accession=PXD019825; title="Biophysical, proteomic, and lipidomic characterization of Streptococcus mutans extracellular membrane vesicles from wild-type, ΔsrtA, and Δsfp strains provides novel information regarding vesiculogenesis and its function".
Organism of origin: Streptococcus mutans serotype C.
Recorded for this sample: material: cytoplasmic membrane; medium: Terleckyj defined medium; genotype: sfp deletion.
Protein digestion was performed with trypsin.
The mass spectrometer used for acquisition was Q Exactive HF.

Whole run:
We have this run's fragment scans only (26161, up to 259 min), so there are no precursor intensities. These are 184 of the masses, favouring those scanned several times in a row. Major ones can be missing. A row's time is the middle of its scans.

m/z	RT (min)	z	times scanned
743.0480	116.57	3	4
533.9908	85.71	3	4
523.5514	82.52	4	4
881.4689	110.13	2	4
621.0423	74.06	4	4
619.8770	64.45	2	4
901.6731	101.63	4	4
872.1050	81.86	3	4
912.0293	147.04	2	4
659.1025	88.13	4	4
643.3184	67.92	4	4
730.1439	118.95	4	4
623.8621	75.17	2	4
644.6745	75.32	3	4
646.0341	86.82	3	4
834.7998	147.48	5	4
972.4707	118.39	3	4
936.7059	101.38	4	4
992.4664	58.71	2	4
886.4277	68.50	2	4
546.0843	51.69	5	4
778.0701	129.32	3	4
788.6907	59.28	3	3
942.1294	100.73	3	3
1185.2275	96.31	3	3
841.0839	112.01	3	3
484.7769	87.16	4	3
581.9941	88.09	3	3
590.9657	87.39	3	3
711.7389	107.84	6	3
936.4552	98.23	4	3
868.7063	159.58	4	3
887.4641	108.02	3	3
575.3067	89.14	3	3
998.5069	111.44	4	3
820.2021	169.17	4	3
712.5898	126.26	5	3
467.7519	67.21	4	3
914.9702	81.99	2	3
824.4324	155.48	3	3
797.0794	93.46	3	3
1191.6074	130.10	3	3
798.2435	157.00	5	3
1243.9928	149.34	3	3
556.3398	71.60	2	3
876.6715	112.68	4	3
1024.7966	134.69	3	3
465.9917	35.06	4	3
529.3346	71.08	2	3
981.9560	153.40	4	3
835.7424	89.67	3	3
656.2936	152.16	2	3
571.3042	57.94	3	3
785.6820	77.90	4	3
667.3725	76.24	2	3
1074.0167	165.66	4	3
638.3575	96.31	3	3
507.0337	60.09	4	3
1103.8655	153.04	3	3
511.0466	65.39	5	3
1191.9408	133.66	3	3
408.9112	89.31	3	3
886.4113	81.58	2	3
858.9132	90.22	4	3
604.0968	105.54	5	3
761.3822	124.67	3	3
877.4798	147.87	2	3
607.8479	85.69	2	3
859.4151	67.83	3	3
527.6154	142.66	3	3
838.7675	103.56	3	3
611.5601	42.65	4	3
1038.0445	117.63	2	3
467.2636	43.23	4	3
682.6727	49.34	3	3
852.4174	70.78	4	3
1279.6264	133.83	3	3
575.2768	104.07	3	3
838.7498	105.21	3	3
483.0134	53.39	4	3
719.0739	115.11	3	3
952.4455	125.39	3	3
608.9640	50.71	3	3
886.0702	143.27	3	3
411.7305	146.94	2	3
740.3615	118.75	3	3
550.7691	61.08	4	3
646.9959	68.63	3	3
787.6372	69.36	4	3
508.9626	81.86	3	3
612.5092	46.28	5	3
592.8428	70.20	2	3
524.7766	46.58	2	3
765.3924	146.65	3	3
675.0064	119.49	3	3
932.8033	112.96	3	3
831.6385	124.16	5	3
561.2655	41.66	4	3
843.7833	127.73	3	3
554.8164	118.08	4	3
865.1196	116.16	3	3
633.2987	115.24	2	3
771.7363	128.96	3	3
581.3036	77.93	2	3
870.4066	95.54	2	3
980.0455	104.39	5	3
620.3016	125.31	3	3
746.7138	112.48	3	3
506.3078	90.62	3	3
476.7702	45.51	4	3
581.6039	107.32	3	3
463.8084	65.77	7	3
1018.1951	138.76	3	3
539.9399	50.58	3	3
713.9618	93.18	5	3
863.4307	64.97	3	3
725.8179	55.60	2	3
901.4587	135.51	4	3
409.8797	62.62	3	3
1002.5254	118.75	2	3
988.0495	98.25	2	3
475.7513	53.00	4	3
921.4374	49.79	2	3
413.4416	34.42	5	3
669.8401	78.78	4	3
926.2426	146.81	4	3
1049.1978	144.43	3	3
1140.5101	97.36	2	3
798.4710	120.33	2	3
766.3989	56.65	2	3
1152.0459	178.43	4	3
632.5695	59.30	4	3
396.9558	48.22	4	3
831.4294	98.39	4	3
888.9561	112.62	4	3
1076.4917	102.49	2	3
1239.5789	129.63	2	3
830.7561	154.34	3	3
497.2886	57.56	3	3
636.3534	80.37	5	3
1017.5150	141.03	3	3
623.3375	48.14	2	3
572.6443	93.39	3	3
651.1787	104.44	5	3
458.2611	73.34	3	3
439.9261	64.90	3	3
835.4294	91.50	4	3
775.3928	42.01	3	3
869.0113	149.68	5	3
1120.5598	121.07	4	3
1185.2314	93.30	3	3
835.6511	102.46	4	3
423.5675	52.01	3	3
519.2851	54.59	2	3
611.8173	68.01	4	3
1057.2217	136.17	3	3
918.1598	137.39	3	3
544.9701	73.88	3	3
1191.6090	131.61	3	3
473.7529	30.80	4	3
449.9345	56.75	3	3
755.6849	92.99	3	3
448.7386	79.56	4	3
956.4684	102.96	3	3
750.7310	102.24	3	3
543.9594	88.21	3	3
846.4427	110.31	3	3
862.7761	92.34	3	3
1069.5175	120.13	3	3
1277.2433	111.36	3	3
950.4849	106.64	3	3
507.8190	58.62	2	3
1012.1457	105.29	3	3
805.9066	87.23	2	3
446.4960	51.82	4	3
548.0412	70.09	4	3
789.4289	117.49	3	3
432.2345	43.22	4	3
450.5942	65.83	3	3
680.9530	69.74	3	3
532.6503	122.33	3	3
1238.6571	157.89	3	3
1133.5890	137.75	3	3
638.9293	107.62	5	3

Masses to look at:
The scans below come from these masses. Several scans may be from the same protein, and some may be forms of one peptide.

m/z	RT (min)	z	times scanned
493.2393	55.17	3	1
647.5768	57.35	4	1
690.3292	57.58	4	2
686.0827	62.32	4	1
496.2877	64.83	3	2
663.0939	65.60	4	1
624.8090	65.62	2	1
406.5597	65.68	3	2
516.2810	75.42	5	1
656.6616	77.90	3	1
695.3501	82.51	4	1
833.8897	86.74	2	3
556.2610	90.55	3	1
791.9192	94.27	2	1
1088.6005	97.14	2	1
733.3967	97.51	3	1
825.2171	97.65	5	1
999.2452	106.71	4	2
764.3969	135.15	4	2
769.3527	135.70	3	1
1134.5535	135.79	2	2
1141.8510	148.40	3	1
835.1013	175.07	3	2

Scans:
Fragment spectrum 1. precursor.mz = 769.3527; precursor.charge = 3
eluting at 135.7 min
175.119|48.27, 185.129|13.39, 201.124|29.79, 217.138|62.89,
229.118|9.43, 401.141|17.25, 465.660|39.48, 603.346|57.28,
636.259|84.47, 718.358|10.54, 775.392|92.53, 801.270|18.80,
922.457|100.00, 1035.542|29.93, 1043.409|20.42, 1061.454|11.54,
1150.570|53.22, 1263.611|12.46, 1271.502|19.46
Proposed sequence: ALGFSGDDEIIDIFGDSELVR, carrying a calcium ion in place of two protons (+37.947 Da) at an undetermined site
Estimated probability: 40%
Alternatives: another sequence or form (60%)
From: DNA-directed RNA polymerase subunit beta (rpoB, Q8DS46), if the peptide is right
Assignments:
175.119 y1
185.129 b2
201.124 int ID-CO
229.118 int ID
603.346 y5
775.392 y7
801.270 b8
922.457 y8
1035.542 y9
1043.409 b10
1061.454 y19 2+
1150.570 y10
1271.502 b12

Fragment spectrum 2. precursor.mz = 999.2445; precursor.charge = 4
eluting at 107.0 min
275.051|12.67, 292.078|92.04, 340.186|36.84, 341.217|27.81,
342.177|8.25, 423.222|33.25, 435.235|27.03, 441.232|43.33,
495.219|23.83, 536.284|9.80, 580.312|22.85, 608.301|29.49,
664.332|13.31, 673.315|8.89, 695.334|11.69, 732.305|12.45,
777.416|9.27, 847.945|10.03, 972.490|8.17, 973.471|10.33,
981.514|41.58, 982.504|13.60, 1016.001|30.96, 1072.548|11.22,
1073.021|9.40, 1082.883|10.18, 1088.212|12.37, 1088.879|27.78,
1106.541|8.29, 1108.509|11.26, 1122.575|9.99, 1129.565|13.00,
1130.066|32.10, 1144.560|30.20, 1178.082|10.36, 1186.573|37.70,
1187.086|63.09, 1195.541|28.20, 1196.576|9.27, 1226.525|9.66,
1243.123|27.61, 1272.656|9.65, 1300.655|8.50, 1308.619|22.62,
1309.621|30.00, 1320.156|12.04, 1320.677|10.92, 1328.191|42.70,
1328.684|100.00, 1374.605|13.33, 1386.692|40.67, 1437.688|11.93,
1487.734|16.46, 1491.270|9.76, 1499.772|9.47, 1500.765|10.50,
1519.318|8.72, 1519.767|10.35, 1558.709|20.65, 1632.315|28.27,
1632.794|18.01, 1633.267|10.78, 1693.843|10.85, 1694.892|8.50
Proposed sequence: MC[Carbamidomethyl]PIETPEGPNIGLINNLSSYGHLNKYGFIQTPYR
Estimated probability: 99%
From: DNA-directed RNA polymerase subunit beta (rpoB, Q8DS46)
Assignments:
292.078 b2
340.186 int PIE
341.217 int LIN
342.177 int INN
435.235 y3
441.232 int PIET
495.219 int PEGPN
536.284 y4
608.301 int PEGPNI
664.332 y5
732.305 b6
777.416 y6
972.490 y16 2+
981.514 y8
1016.001 y17 2+
1072.548 y18 2+
1088.212 y29 3+
1129.565 y19 2+
1130.066 y19 2+ 13C
1144.560 y9
1178.082 y20-NH3 2+
1186.573 y20 2+
1226.525 b11
1243.123 y21 2+
1272.656 y10
1328.191 y23 2+
1328.684 y23 2+ 13C
1386.692 y11
1499.772 y12
1500.765 y12 13C
1693.843 y14

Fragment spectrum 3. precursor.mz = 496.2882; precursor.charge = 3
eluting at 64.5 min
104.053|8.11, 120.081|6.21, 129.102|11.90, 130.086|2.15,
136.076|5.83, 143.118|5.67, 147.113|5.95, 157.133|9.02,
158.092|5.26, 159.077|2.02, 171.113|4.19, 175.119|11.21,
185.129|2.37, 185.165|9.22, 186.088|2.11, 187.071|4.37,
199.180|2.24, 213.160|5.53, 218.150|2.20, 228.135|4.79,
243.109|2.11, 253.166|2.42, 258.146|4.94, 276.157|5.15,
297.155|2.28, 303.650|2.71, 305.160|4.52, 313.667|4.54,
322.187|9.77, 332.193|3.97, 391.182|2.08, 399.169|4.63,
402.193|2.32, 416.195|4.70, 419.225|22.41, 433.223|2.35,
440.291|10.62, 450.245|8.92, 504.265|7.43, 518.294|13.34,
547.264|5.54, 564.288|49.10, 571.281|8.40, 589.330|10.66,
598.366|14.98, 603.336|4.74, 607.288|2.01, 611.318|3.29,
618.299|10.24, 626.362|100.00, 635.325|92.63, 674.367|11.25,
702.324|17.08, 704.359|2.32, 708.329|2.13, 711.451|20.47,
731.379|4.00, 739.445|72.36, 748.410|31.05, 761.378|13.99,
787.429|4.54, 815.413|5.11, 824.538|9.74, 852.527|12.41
Proposed sequence: IRAVGELLANQFR
Estimated probability: 99%
From: DNA-directed RNA polymerase subunit beta (rpoB, Q8DS46)
Assignments:
120.081 imm(F)
143.118 int AV-CO
157.133 int LA-CO
158.092 y1-NH3
159.077 int GE-CO
171.113 int AV
175.119 y1
185.129 int LA
186.088 int AN
187.071 int GE
228.135 int AVG
243.109 int NQ
253.166 b2-NH3
305.160 y2-NH3
322.187 y2
433.223 y3-NH3
450.245 y3
547.264 y4-NH3
564.288 y4
598.366 a6
618.299 y5-NH3
626.362 b6
635.325 y5
711.451 a7
731.379 y6-NH3
739.445 b7
748.410 y6
824.538 a8
852.527 b8
Likely co-fragmented peptide: IVLNMGVGDAVSNAK, charge 3, m/z 496.60; its peaks: y1 147.113, b2 213.160, y2 218.150, y3 332.193, y4 419.225, y5 518.294, y6 589.330, y7 704.359, y8 761.378

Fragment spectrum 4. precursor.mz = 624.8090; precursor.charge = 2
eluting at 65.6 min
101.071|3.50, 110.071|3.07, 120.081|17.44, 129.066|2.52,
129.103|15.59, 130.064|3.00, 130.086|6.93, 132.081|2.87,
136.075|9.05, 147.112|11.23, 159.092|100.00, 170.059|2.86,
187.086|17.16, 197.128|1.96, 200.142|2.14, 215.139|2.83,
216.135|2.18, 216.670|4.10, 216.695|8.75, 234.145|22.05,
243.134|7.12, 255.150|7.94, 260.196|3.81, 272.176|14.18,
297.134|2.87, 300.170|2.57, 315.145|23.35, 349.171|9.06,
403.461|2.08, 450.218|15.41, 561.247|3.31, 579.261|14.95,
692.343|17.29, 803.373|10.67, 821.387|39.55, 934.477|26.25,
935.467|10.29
Proposed sequence: GAWLELETDSK
Estimated probability: 99%
From: DNA-directed RNA polymerase subunit beta (rpoB, Q8DS46)
Assignments:
101.071 a2
129.066 b2
129.103 y1-H2O
130.086 y1-NH3
147.112 y1
159.092 imm(W)
215.139 int LE-CO
216.135 y2-H2O
234.145 y2
243.134 int LE
272.176 int WL-CO
297.134 b3-H2O
300.170 int WL
315.145 b3
349.171 y3
450.218 y4
561.247 y5-H2O
579.261 y5
692.343 y6
803.373 y7-H2O
821.387 y7
934.477 y8

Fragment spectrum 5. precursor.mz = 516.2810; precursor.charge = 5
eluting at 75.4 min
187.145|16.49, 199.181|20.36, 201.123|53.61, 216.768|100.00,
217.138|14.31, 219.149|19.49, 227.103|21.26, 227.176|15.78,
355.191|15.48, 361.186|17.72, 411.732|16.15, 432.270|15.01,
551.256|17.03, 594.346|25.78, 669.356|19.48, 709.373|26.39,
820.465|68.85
Proposed sequence: QQLGLDEVLLMPEYKPPHVDKK
Estimated probability: 60%
Alternatives: another sequence or form (40%)
From: Probable nicotinate-nucleotide adenylyltransferase (nadD, Q8DSI6), if the peptide is right
Assignments:
669.356 y11 2+
820.465 y7

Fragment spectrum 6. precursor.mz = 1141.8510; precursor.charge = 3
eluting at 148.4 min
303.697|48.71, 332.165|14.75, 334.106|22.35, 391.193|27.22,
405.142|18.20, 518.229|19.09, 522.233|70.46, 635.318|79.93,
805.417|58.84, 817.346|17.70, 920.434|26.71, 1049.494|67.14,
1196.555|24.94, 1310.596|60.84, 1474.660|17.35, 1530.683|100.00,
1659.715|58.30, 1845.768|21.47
Proposed sequence: GEM[Oxidation]ALGQNPVVAYMTWEGYNFEDAVIMSER
Estimated probability: 90%
From: DNA-directed RNA polymerase subunit beta (rpoB, Q8DS46)
Assignments:
334.106 b3
391.193 y3
405.142 b4
518.229 b5
522.233 y4
635.318 y5
805.417 y7
817.346 b8
920.434 y8
1049.494 y9
1196.555 y10
1310.596 y11
1530.683 y13
1659.715 y14

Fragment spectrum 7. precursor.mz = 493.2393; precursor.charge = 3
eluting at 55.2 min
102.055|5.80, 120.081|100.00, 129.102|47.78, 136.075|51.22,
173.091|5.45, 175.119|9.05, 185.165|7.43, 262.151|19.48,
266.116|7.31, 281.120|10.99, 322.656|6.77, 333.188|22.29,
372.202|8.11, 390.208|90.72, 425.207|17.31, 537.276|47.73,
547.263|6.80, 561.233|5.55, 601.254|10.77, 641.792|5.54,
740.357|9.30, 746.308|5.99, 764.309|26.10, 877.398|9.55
Proposed sequence: LSTDNYKHEAGSR
Estimated probability: 90%
From: Matrixin family metalloprotease (IGS65_001455, A0AAX1K317)
Assignments:
102.055 imm(E)
136.075 imm(Y)
175.119 y1
262.151 y2
372.202 y4-H2O
390.208 y4

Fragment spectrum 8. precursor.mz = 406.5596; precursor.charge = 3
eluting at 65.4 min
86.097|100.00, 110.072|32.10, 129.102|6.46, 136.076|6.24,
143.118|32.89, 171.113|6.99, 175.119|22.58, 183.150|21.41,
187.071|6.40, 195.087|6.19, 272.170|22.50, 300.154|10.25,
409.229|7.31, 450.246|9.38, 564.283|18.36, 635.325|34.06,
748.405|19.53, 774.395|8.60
Relative to scan 3, this peptide measures about 269.19 Da lighter. Recurring here: that scan's y1, y3, y4, y5 and y6.
Proposed sequence: AVGELLANQFR
Estimated probability: 99%
From: DNA-directed RNA polymerase subunit beta (rpoB, Q8DS46)
Assignments:
86.097 imm(L/I)
143.118 a2
171.113 b2
175.119 y1
187.071 int GE
300.154 int GEL
450.246 y3
564.283 y4
635.325 y5
748.405 y6

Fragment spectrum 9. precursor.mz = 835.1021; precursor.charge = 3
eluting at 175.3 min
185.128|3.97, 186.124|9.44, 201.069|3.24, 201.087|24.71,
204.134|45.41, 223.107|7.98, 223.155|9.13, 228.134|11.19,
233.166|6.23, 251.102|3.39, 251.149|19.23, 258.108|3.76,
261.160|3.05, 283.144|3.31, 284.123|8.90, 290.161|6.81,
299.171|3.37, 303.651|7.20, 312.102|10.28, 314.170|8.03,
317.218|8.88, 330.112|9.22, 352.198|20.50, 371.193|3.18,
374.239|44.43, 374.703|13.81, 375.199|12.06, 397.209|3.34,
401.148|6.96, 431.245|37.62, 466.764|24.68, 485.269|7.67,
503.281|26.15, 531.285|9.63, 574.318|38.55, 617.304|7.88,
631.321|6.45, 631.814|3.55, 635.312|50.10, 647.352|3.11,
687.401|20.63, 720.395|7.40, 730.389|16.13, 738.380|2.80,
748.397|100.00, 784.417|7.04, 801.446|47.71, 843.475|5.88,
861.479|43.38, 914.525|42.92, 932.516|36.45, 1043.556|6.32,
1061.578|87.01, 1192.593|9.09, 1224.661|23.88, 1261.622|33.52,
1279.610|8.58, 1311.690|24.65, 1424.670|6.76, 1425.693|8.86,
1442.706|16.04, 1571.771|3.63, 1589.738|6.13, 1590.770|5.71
Proposed sequence: HLTPADILAEMSYFLNLAEGLGK
Estimated probability: 99%
From: DNA-directed RNA polymerase subunit beta (rpoB, Q8DS46)
Assignments:
185.128 int LA
186.124 y2-H2O
201.087 int AE
204.134 y2
223.107 int SY-CO
223.155 a2
228.134 int LN
233.166 int FL-CO
251.102 int SY
251.149 b2
258.108 int AEG
261.160 int FL
284.123 int PAD
299.171 int NLA
314.170 int LAE
317.218 y3
352.198 b3
371.193 int LAEG
374.239 y4
374.703 b7 2+
375.199 int FLN
397.209 int PADI
431.245 b8 2+
466.764 b9 2+
485.269 y5-H2O
503.281 y5
531.285 b10 2+
574.318 y6
617.304 b6-H2O
631.321 b12-H2O 2+
635.312 b6
647.352 y12-H2O 2+
687.401 y7
730.389 b7-H2O
748.397 b7
784.417 y8-NH3
801.446 y8
843.475 b8-H2O
861.479 b8
914.525 y9
932.516 b9
1043.556 b10-H2O
1192.593 b11
1224.661 y11
1261.622 b12-H2O
1311.690 y12
1424.670 b13-H2O
1425.693 y13-NH3
1442.706 b13
1571.771 y14

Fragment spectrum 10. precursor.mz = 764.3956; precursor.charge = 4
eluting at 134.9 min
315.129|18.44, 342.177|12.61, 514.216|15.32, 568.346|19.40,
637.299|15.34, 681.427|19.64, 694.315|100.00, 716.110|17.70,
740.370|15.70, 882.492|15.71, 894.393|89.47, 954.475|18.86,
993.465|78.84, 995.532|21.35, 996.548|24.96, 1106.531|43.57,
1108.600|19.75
Proposed sequence: LLNQVIAENLVDPETGEILVEAGTEMTR
Estimated probability: 90%
From: DNA-directed RNA polymerase subunit beta (rpoB, Q8DS46)
Assignments:
315.129 int AEN
342.177 int NQV
514.216 int PETGE
568.346 b5
637.299 y5
681.427 b6
694.315 y6
894.393 y8
993.465 y9
1106.531 y10

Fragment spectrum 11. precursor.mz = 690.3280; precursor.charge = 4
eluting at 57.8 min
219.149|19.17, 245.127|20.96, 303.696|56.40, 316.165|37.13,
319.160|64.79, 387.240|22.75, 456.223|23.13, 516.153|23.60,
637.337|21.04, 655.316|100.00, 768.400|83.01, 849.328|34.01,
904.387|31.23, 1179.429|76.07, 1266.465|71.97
Proposed sequence: APFVGTGM[Oxidation]EYQAAHDSGAAIIAQHN[Deamidated]GK
Estimated probability: 55%
Alternatives: another sequence or form (45%)
From: DNA-directed RNA polymerase subunit beta (rpoB, Q8DS46), if the peptide is right
Assignments:
245.127 int PF
316.165 b3
319.160 y3
456.223 y4
655.316 y6
768.400 y7

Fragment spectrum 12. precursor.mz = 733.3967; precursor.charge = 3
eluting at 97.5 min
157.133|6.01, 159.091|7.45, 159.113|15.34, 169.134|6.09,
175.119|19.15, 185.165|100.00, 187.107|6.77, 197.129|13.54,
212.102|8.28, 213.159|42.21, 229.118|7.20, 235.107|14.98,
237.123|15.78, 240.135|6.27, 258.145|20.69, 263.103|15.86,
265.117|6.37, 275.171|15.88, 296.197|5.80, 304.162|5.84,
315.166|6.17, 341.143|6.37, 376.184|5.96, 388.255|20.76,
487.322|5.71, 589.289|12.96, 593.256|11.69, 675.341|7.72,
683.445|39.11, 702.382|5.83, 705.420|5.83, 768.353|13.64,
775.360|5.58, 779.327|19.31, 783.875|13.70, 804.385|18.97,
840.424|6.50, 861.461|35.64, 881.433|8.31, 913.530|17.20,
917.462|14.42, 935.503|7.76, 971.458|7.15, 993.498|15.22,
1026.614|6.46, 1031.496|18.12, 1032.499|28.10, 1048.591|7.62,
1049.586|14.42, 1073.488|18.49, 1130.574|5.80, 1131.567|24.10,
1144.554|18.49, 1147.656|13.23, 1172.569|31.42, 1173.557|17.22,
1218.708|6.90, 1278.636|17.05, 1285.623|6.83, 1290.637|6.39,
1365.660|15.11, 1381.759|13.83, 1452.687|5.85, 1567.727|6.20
Proposed sequence: no confident match

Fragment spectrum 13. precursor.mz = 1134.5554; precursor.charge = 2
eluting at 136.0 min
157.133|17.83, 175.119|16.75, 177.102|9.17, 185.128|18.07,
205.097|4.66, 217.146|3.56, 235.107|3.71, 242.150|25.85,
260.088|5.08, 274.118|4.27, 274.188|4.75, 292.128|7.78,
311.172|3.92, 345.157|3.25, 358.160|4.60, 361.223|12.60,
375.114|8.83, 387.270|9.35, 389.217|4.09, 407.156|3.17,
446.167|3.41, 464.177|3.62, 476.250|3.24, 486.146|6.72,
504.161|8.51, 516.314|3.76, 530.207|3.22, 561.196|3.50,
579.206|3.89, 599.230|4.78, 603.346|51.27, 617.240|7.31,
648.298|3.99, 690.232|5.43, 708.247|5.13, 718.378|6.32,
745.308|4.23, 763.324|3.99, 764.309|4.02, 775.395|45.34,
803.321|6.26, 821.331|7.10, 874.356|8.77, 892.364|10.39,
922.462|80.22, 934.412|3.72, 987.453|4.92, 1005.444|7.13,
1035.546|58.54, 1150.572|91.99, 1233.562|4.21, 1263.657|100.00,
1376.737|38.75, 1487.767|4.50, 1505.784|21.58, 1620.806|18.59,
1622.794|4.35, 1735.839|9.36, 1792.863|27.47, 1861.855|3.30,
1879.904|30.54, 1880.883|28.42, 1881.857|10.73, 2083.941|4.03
Proposed sequence: ALGFSGDDEIIDIFGDSELVR
Estimated probability: 99%
From: DNA-directed RNA polymerase subunit beta (rpoB, Q8DS46)
Assignments:
157.133 a2
175.119 y1
177.102 int GF-CO
185.128 b2
205.097 int GF
235.107 int FS
242.150 b3
260.088 int SGD
274.118 int GFS-H2O
274.188 y2
292.128 int GFS
358.160 int DEI
361.223 a4
375.114 int SGDD
387.270 y3
389.217 b4
407.156 int FSGD
476.250 b5
516.314 y4
603.346 y5
648.298 b7
718.378 y6
745.308 b8-H2O
763.324 b8
775.395 y7
874.356 b9-H2O
892.364 b9
922.462 y8
1005.444 b10
1035.546 y9
1150.572 y10
1233.562 b12
1263.657 y11
1376.737 y12
1487.767 y13-H2O
1505.784 y13
1620.806 y14
1735.839 y15
1792.863 y16
1879.904 y17

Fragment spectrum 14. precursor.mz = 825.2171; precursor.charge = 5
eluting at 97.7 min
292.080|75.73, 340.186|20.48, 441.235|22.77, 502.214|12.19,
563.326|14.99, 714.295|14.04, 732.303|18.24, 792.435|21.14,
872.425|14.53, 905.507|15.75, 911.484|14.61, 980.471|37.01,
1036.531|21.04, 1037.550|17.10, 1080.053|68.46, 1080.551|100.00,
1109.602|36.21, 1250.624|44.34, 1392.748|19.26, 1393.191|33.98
Compared with scan 2, this peptide measures about 128.10 Da heavier. Shared peaks include scan 2's b2 and b6. Shifted by that mass, divided by the ion's charge: that scan's y3 to 563.326 (y4 here), y5 to 792.435 (y6 here), y6 to 905.507 (y7 here), y8 to 1109.602 (y9 here), y16 2+ to 1036.531 (y17 2+ here).
Proposed sequence: MC[Carbamidomethyl]PIETPEGPNIGLINNLSSYGHLNKYGFIQTPYRK
Estimated probability: 90%
From: DNA-directed RNA polymerase subunit beta (rpoB, Q8DS46)
Assignments:
292.080 b2
340.186 int PIE
441.235 int PIET
502.214 b4
563.326 y4
714.295 b6-H2O
732.303 b6
792.435 y6
905.507 y7
911.484 y15 2+
1036.531 y17 2+
1080.053 y18 2+
1080.551 y18 2+ 13C
1109.602 y9
1250.624 y21 2+

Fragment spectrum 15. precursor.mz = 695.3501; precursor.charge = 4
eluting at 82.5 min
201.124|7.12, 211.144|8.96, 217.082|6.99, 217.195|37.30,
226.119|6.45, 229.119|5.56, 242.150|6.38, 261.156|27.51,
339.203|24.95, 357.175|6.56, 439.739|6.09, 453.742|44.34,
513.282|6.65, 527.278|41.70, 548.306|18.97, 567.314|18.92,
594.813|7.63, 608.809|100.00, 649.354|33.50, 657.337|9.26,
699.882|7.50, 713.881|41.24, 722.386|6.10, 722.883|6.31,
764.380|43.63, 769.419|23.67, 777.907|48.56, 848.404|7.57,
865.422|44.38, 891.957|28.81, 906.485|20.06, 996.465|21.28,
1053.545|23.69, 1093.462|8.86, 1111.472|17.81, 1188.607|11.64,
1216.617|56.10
Proposed sequence: LREALGEHFYPLQLDMTDTSSINK
Estimated probability: 99%
From: Oxidoreductase, short-chain dehydrogenase/reductase (SMU_1040c, Q8DUA3)
Assignments:
201.124 int SI
211.144 int PL
217.082 int TD
229.119 int LD
242.150 int LQ
261.156 y2
339.203 int PLQ
357.175 int QLD
453.742 b8 2+
527.278 b9 2+
548.306 y5
567.314 int PLQLD
608.809 b10 2+
649.354 y6
657.337 b11 2+
713.881 b12 2+
764.380 y7
769.419 b7
777.907 b13 2+
848.404 y8-NH3
865.422 y8
891.957 b15 2+
906.485 b8
996.465 y9
1053.545 b9
1216.617 b10

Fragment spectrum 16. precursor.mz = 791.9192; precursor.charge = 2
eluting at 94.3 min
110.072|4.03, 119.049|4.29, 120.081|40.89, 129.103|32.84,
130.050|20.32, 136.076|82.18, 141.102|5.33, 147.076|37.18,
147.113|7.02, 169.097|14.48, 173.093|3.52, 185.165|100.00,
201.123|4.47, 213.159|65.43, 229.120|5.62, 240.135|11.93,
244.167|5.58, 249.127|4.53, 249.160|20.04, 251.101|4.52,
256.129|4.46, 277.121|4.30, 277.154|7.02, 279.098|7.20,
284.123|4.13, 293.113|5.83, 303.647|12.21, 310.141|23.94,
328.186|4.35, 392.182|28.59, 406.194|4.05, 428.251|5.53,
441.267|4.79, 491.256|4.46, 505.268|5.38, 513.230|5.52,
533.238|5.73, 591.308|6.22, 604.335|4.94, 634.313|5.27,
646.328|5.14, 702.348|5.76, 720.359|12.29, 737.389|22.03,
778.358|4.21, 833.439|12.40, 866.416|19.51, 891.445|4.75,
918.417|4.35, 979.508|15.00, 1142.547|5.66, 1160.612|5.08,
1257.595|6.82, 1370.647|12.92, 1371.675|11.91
Proposed sequence: LVLDYIEKEGLYQ
Estimated probability: 99%
From: Probable nicotinate-nucleotide adenylyltransferase (nadD, Q8DSI6)
Assignments:
130.050 y1-NH3
136.076 imm(Y)
147.076 y1
185.165 a2
201.123 int LD-CO
213.159 b2
229.120 int LD
249.160 int YI-CO
251.101 int DY-CO
277.154 int YI
279.098 int DY
293.113 y2-NH3
310.141 y2
328.186 int VLD
392.182 int LDY
406.194 y3-NH3
428.251 int KEGL
441.267 b4
505.268 int LDYI
604.335 b5
720.359 y6-NH3
737.389 y6
866.416 y7
979.508 y8
1160.612 b10
1257.595 y10

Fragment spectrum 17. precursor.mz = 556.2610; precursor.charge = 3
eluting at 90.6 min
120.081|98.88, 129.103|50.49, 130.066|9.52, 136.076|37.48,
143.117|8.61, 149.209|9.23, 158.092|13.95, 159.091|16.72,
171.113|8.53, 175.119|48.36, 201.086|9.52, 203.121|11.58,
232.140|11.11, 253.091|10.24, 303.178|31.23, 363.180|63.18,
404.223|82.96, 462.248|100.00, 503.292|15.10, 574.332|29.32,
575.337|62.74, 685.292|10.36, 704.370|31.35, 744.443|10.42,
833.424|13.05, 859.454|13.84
Proposed sequence: LNEDGSFAEEIVMGR
Estimated probability: 99%
From: DNA-directed RNA polymerase subunit beta (rpoB, Q8DS46)
Assignments:
120.081 imm(F)
158.092 y1-NH3
175.119 y1
201.086 int AE
232.140 y2
363.180 y3
462.248 y4
575.337 y5
704.370 y6
833.424 y7

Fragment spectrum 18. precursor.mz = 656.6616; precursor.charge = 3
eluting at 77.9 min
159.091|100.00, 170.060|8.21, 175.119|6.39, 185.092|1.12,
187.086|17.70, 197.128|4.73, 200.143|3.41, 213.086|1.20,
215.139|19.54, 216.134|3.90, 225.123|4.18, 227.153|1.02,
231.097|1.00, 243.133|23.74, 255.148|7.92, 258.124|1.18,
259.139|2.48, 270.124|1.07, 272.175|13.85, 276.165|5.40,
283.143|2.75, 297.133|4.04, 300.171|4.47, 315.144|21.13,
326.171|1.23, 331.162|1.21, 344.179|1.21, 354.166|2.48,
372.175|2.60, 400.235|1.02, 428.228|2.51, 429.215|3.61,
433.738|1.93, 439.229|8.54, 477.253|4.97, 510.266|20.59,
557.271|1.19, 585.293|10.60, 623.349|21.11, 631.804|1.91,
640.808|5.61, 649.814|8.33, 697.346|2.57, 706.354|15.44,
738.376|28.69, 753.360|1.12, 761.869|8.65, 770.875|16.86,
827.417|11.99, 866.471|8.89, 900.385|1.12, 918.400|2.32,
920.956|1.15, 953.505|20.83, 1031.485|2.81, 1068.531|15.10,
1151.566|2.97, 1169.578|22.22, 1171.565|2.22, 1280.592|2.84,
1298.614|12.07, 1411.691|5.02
Against scan 4, the neutral mass is about 719.36 Da heavier. Recurring here: scan 4's b3. Shifted by that mass: scan 4's y1 to 866.471 (y7 here), y2 to 953.505 (y8 here), y3 to 1068.531 (y9 here), y4 to 1169.578 (y10 here), y5 to 1298.614 (y11 here).
Proposed sequence: GAWLELETDSKDIAYTR
Estimated probability: 99%
From: DNA-directed RNA polymerase subunit beta (rpoB, Q8DS46)
Assignments:
159.091 imm(W)
175.119 y1
213.086 int ET-H2O
215.139 int LE-CO
216.134 int SK
225.123 int LE-H2O
231.097 int ET
243.133 int LE
258.124 int AW
259.139 y2-NH3
272.175 int WL-CO
276.165 y2
297.133 b3-H2O
300.171 int WL
315.144 b3
326.171 int LET-H2O
331.162 int DSK
344.179 int LET
354.166 int ELE-H2O
372.175 int ELE
400.235 a4
428.228 b4
429.215 int WLE
433.738 y7 2+
439.229 y3
477.253 y8 2+
510.266 y4
557.271 b5
585.293 y10 2+
623.349 y5
640.808 y11-H2O 2+
649.814 y11 2+
697.346 y12-H2O 2+
706.354 y12 2+
738.376 y6
761.869 y13-H2O 2+
770.875 y13 2+
827.417 y14 2+
866.471 y7
953.505 y8
1068.531 y9
1151.566 y10-H2O
1169.578 y10
1298.614 y11
1411.691 y12

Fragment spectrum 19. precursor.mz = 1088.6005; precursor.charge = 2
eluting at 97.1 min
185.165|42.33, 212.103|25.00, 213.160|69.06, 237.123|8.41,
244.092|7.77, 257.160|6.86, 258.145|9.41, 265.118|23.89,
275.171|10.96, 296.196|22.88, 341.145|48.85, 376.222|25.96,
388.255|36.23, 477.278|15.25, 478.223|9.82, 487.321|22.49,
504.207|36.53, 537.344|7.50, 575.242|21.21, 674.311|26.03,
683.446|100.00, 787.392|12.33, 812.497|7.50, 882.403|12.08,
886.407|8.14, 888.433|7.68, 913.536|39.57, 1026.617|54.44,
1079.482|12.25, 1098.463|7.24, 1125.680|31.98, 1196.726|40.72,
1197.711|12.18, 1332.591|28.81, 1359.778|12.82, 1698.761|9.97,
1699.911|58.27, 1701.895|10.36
Proposed sequence: IVYTPNEYAVLTEPVVLQK
Estimated probability: 99%
From: DNA-directed RNA polymerase subunit beta (rpoB, Q8DS46)
Assignments:
185.165 a2
212.103 int PN
213.160 b2
237.123 int YT-CO
244.092 int NE
257.160 y2-H2O
258.145 y2-NH3
265.118 int YT
275.171 y2
296.196 int PVV
341.145 int PNE
376.222 b3
388.255 y3
477.278 b4
487.321 y4
504.207 int PNEY
575.242 int PNEYA
674.311 int PNEYAV
683.446 y6
812.497 y7
913.536 y8
1026.617 y9
1125.680 y10
1196.726 y11
1359.778 y12
1699.911 y15

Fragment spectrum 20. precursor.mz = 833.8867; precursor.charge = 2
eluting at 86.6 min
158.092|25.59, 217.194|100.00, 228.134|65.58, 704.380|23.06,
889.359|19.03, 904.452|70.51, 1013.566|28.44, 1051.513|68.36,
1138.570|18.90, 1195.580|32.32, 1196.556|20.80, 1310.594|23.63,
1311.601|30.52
Proposed sequence: LNEDGSFAEEIVMGR
Estimated probability: 99%
From: DNA-directed RNA polymerase subunit beta (rpoB, Q8DS46)
Assignments:
158.092 y1-NH3
228.134 b2
704.380 y6
904.452 y8
1051.513 y9
1138.570 y10
1195.580 y11
1310.594 y12
1311.601 y12 13C

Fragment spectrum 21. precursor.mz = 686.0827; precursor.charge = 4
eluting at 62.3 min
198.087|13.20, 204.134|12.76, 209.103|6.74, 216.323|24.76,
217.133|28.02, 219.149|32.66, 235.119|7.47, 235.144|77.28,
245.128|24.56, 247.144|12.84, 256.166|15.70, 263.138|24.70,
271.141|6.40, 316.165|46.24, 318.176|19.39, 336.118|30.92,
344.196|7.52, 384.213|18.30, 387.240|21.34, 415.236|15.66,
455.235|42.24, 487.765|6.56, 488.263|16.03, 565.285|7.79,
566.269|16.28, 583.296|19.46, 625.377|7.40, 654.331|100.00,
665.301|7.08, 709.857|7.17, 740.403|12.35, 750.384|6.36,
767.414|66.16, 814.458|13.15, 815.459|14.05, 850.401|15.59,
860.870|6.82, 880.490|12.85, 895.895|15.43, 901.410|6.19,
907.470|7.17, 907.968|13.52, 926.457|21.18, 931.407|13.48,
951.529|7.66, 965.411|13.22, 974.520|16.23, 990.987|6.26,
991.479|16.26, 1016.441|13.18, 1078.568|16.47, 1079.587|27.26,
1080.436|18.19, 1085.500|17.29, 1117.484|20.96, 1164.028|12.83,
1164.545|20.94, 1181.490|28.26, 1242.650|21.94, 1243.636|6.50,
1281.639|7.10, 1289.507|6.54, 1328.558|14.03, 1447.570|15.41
Proposed sequence: APFVGTGMEYQAAHDSGAAIIAQHNGK
Estimated probability: 99%
From: DNA-directed RNA polymerase subunit beta (rpoB, Q8DS46)
Assignments:
204.134 y2
209.103 int AH
217.133 int PF-CO
219.149 int FV-CO
245.128 int PF
247.144 int FV
256.166 int AAI
271.141 int QAA
316.165 b3
318.176 y3
344.196 int PFV
384.213 y7 2+
387.240 a4
415.236 b4
455.235 y4
566.269 y5-NH3
583.296 y5
654.331 y6
709.857 y14 2+
750.384 y7-NH3
767.414 y7
880.490 y8
895.895 b18 2+
926.457 y18 2+
931.407 b19 2+
951.529 y9
990.987 y19 2+
1079.587 y11
1164.028 y23 2+
1281.639 y13
Likely co-fragmented peptide: VYYGDMFTDDGQYM[Oxidation]AHK, charge 3, m/z 686.29; its peaks: b2 263.138, y8 965.411, y9 1080.436, y10 1181.490, y11 1328.558

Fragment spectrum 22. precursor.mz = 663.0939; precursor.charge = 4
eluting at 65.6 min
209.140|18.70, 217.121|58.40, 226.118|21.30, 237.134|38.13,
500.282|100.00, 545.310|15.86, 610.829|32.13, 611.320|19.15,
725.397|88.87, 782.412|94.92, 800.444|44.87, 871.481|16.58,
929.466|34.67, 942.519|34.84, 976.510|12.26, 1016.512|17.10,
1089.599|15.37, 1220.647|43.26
Proposed sequence: HVNINRIEIMPTSQSFGPQPVER
Estimated probability: 90%
From: Oxidoreductase, short-chain dehydrogenase/reductase (SMU_1040c, Q8DUA3)
Assignments:
209.140 a2
226.118 int PQ
237.134 b2
500.282 y4
545.310 b9 2+
610.829 b10 2+
611.320 y5-NH3
725.397 y6
782.412 y7
1016.512 y9
1089.599 b9
1220.647 b10

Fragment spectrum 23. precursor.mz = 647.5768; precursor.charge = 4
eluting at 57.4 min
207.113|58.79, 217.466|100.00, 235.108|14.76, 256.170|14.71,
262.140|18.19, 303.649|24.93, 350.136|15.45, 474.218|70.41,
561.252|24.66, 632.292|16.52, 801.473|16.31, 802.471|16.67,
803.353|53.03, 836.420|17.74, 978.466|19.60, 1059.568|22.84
Proposed sequence: FKVMAPNDPDRTVTVIGNASPDDK
Estimated probability: 90%
From: DNA-directed RNA polymerase subunit beta (rpoB, Q8DS46)
Assignments:
262.140 y2
474.218 y4
561.252 y5
632.292 y6
803.353 y8

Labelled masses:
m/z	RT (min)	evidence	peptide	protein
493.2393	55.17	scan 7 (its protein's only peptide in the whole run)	LSTDNYKHEAGSR	Matrixin family metalloprotease (A0AAX1K317) (rests on one peptide)
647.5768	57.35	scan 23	FKVMAPNDPDRTVTVIGNASPDDK	rpoB
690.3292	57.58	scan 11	APFVGTGM[Oxidation]EYQAAHDSGAAIIAQHN[Deamidated]GK (uncertain)	rpoB, if the peptide is right
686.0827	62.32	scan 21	APFVGTGMEYQAAHDSGAAIIAQHNGK	rpoB
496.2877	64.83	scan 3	IRAVGELLANQFR	rpoB
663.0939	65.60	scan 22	HVNINRIEIMPTSQSFGPQPVER	Oxidoreductase, short-chain dehydrogenase/reductase (Q8DUA3)
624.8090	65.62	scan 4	GAWLELETDSK	rpoB
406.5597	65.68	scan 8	AVGELLANQFR	rpoB
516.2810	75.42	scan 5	QQLGLDEVLLMPEYKPPHVDKK (uncertain)	nadD, if the peptide is right
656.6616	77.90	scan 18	GAWLELETDSKDIAYTR	rpoB
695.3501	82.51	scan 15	LREALGEHFYPLQLDMTDTSSINK	Oxidoreductase, short-chain dehydrogenase/reductase (Q8DUA3)
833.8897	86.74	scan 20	LNEDGSFAEEIVMGR	rpoB
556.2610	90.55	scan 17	LNEDGSFAEEIVMGR	rpoB
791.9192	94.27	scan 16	LVLDYIEKEGLYQ	nadD
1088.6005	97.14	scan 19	IVYTPNEYAVLTEPVVLQK	rpoB
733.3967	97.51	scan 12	unassigned	-
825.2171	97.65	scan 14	MC[Carbamidomethyl]PIETPEGPNIGLINNLSSYGHLNKYGFIQTPYRK	rpoB
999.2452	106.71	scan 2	MC[Carbamidomethyl]PIETPEGPNIGLINNLSSYGHLNKYGFIQTPYR	rpoB
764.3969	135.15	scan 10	LLNQVIAENLVDPETGEILVEAGTEMTR	rpoB
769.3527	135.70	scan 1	ALGFSGDDEIIDIFGDSELVR and a calcium ion in place of two protons (+37.947 Da), position not fixed by the fragments (only a guess)	rpoB, if the peptide is right
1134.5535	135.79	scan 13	ALGFSGDDEIIDIFGDSELVR	rpoB
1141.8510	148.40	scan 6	GEM[Oxidation]ALGQNPVVAYMTWEGYNFEDAVIMSER	rpoB
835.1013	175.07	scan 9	HLTPADILAEMSYFLNLAEGLGK	rpoB

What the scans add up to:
- Scans 2, 3, 4, 6, 8, 9, 10, 13, 14, 17, 18, 19, 20, 21 and 23: 14 peptides of DNA-directed RNA polymerase subunit beta (rpoB, Q8DS46). These scans cover residues 167-183, 198-218, 290-317, 334-376, 379-401, 413-425, 518-553, 585-599, 659-685 and 747-776 of its 1187 residues. Scans 1 and 11 may belong here too.
- Scans 15 and 22: 2 peptides of Oxidoreductase, short-chain dehydrogenase/reductase (SMU_1040c, Q8DUA3). These scans cover residues 42-65 and 227-249 of its 251 residues.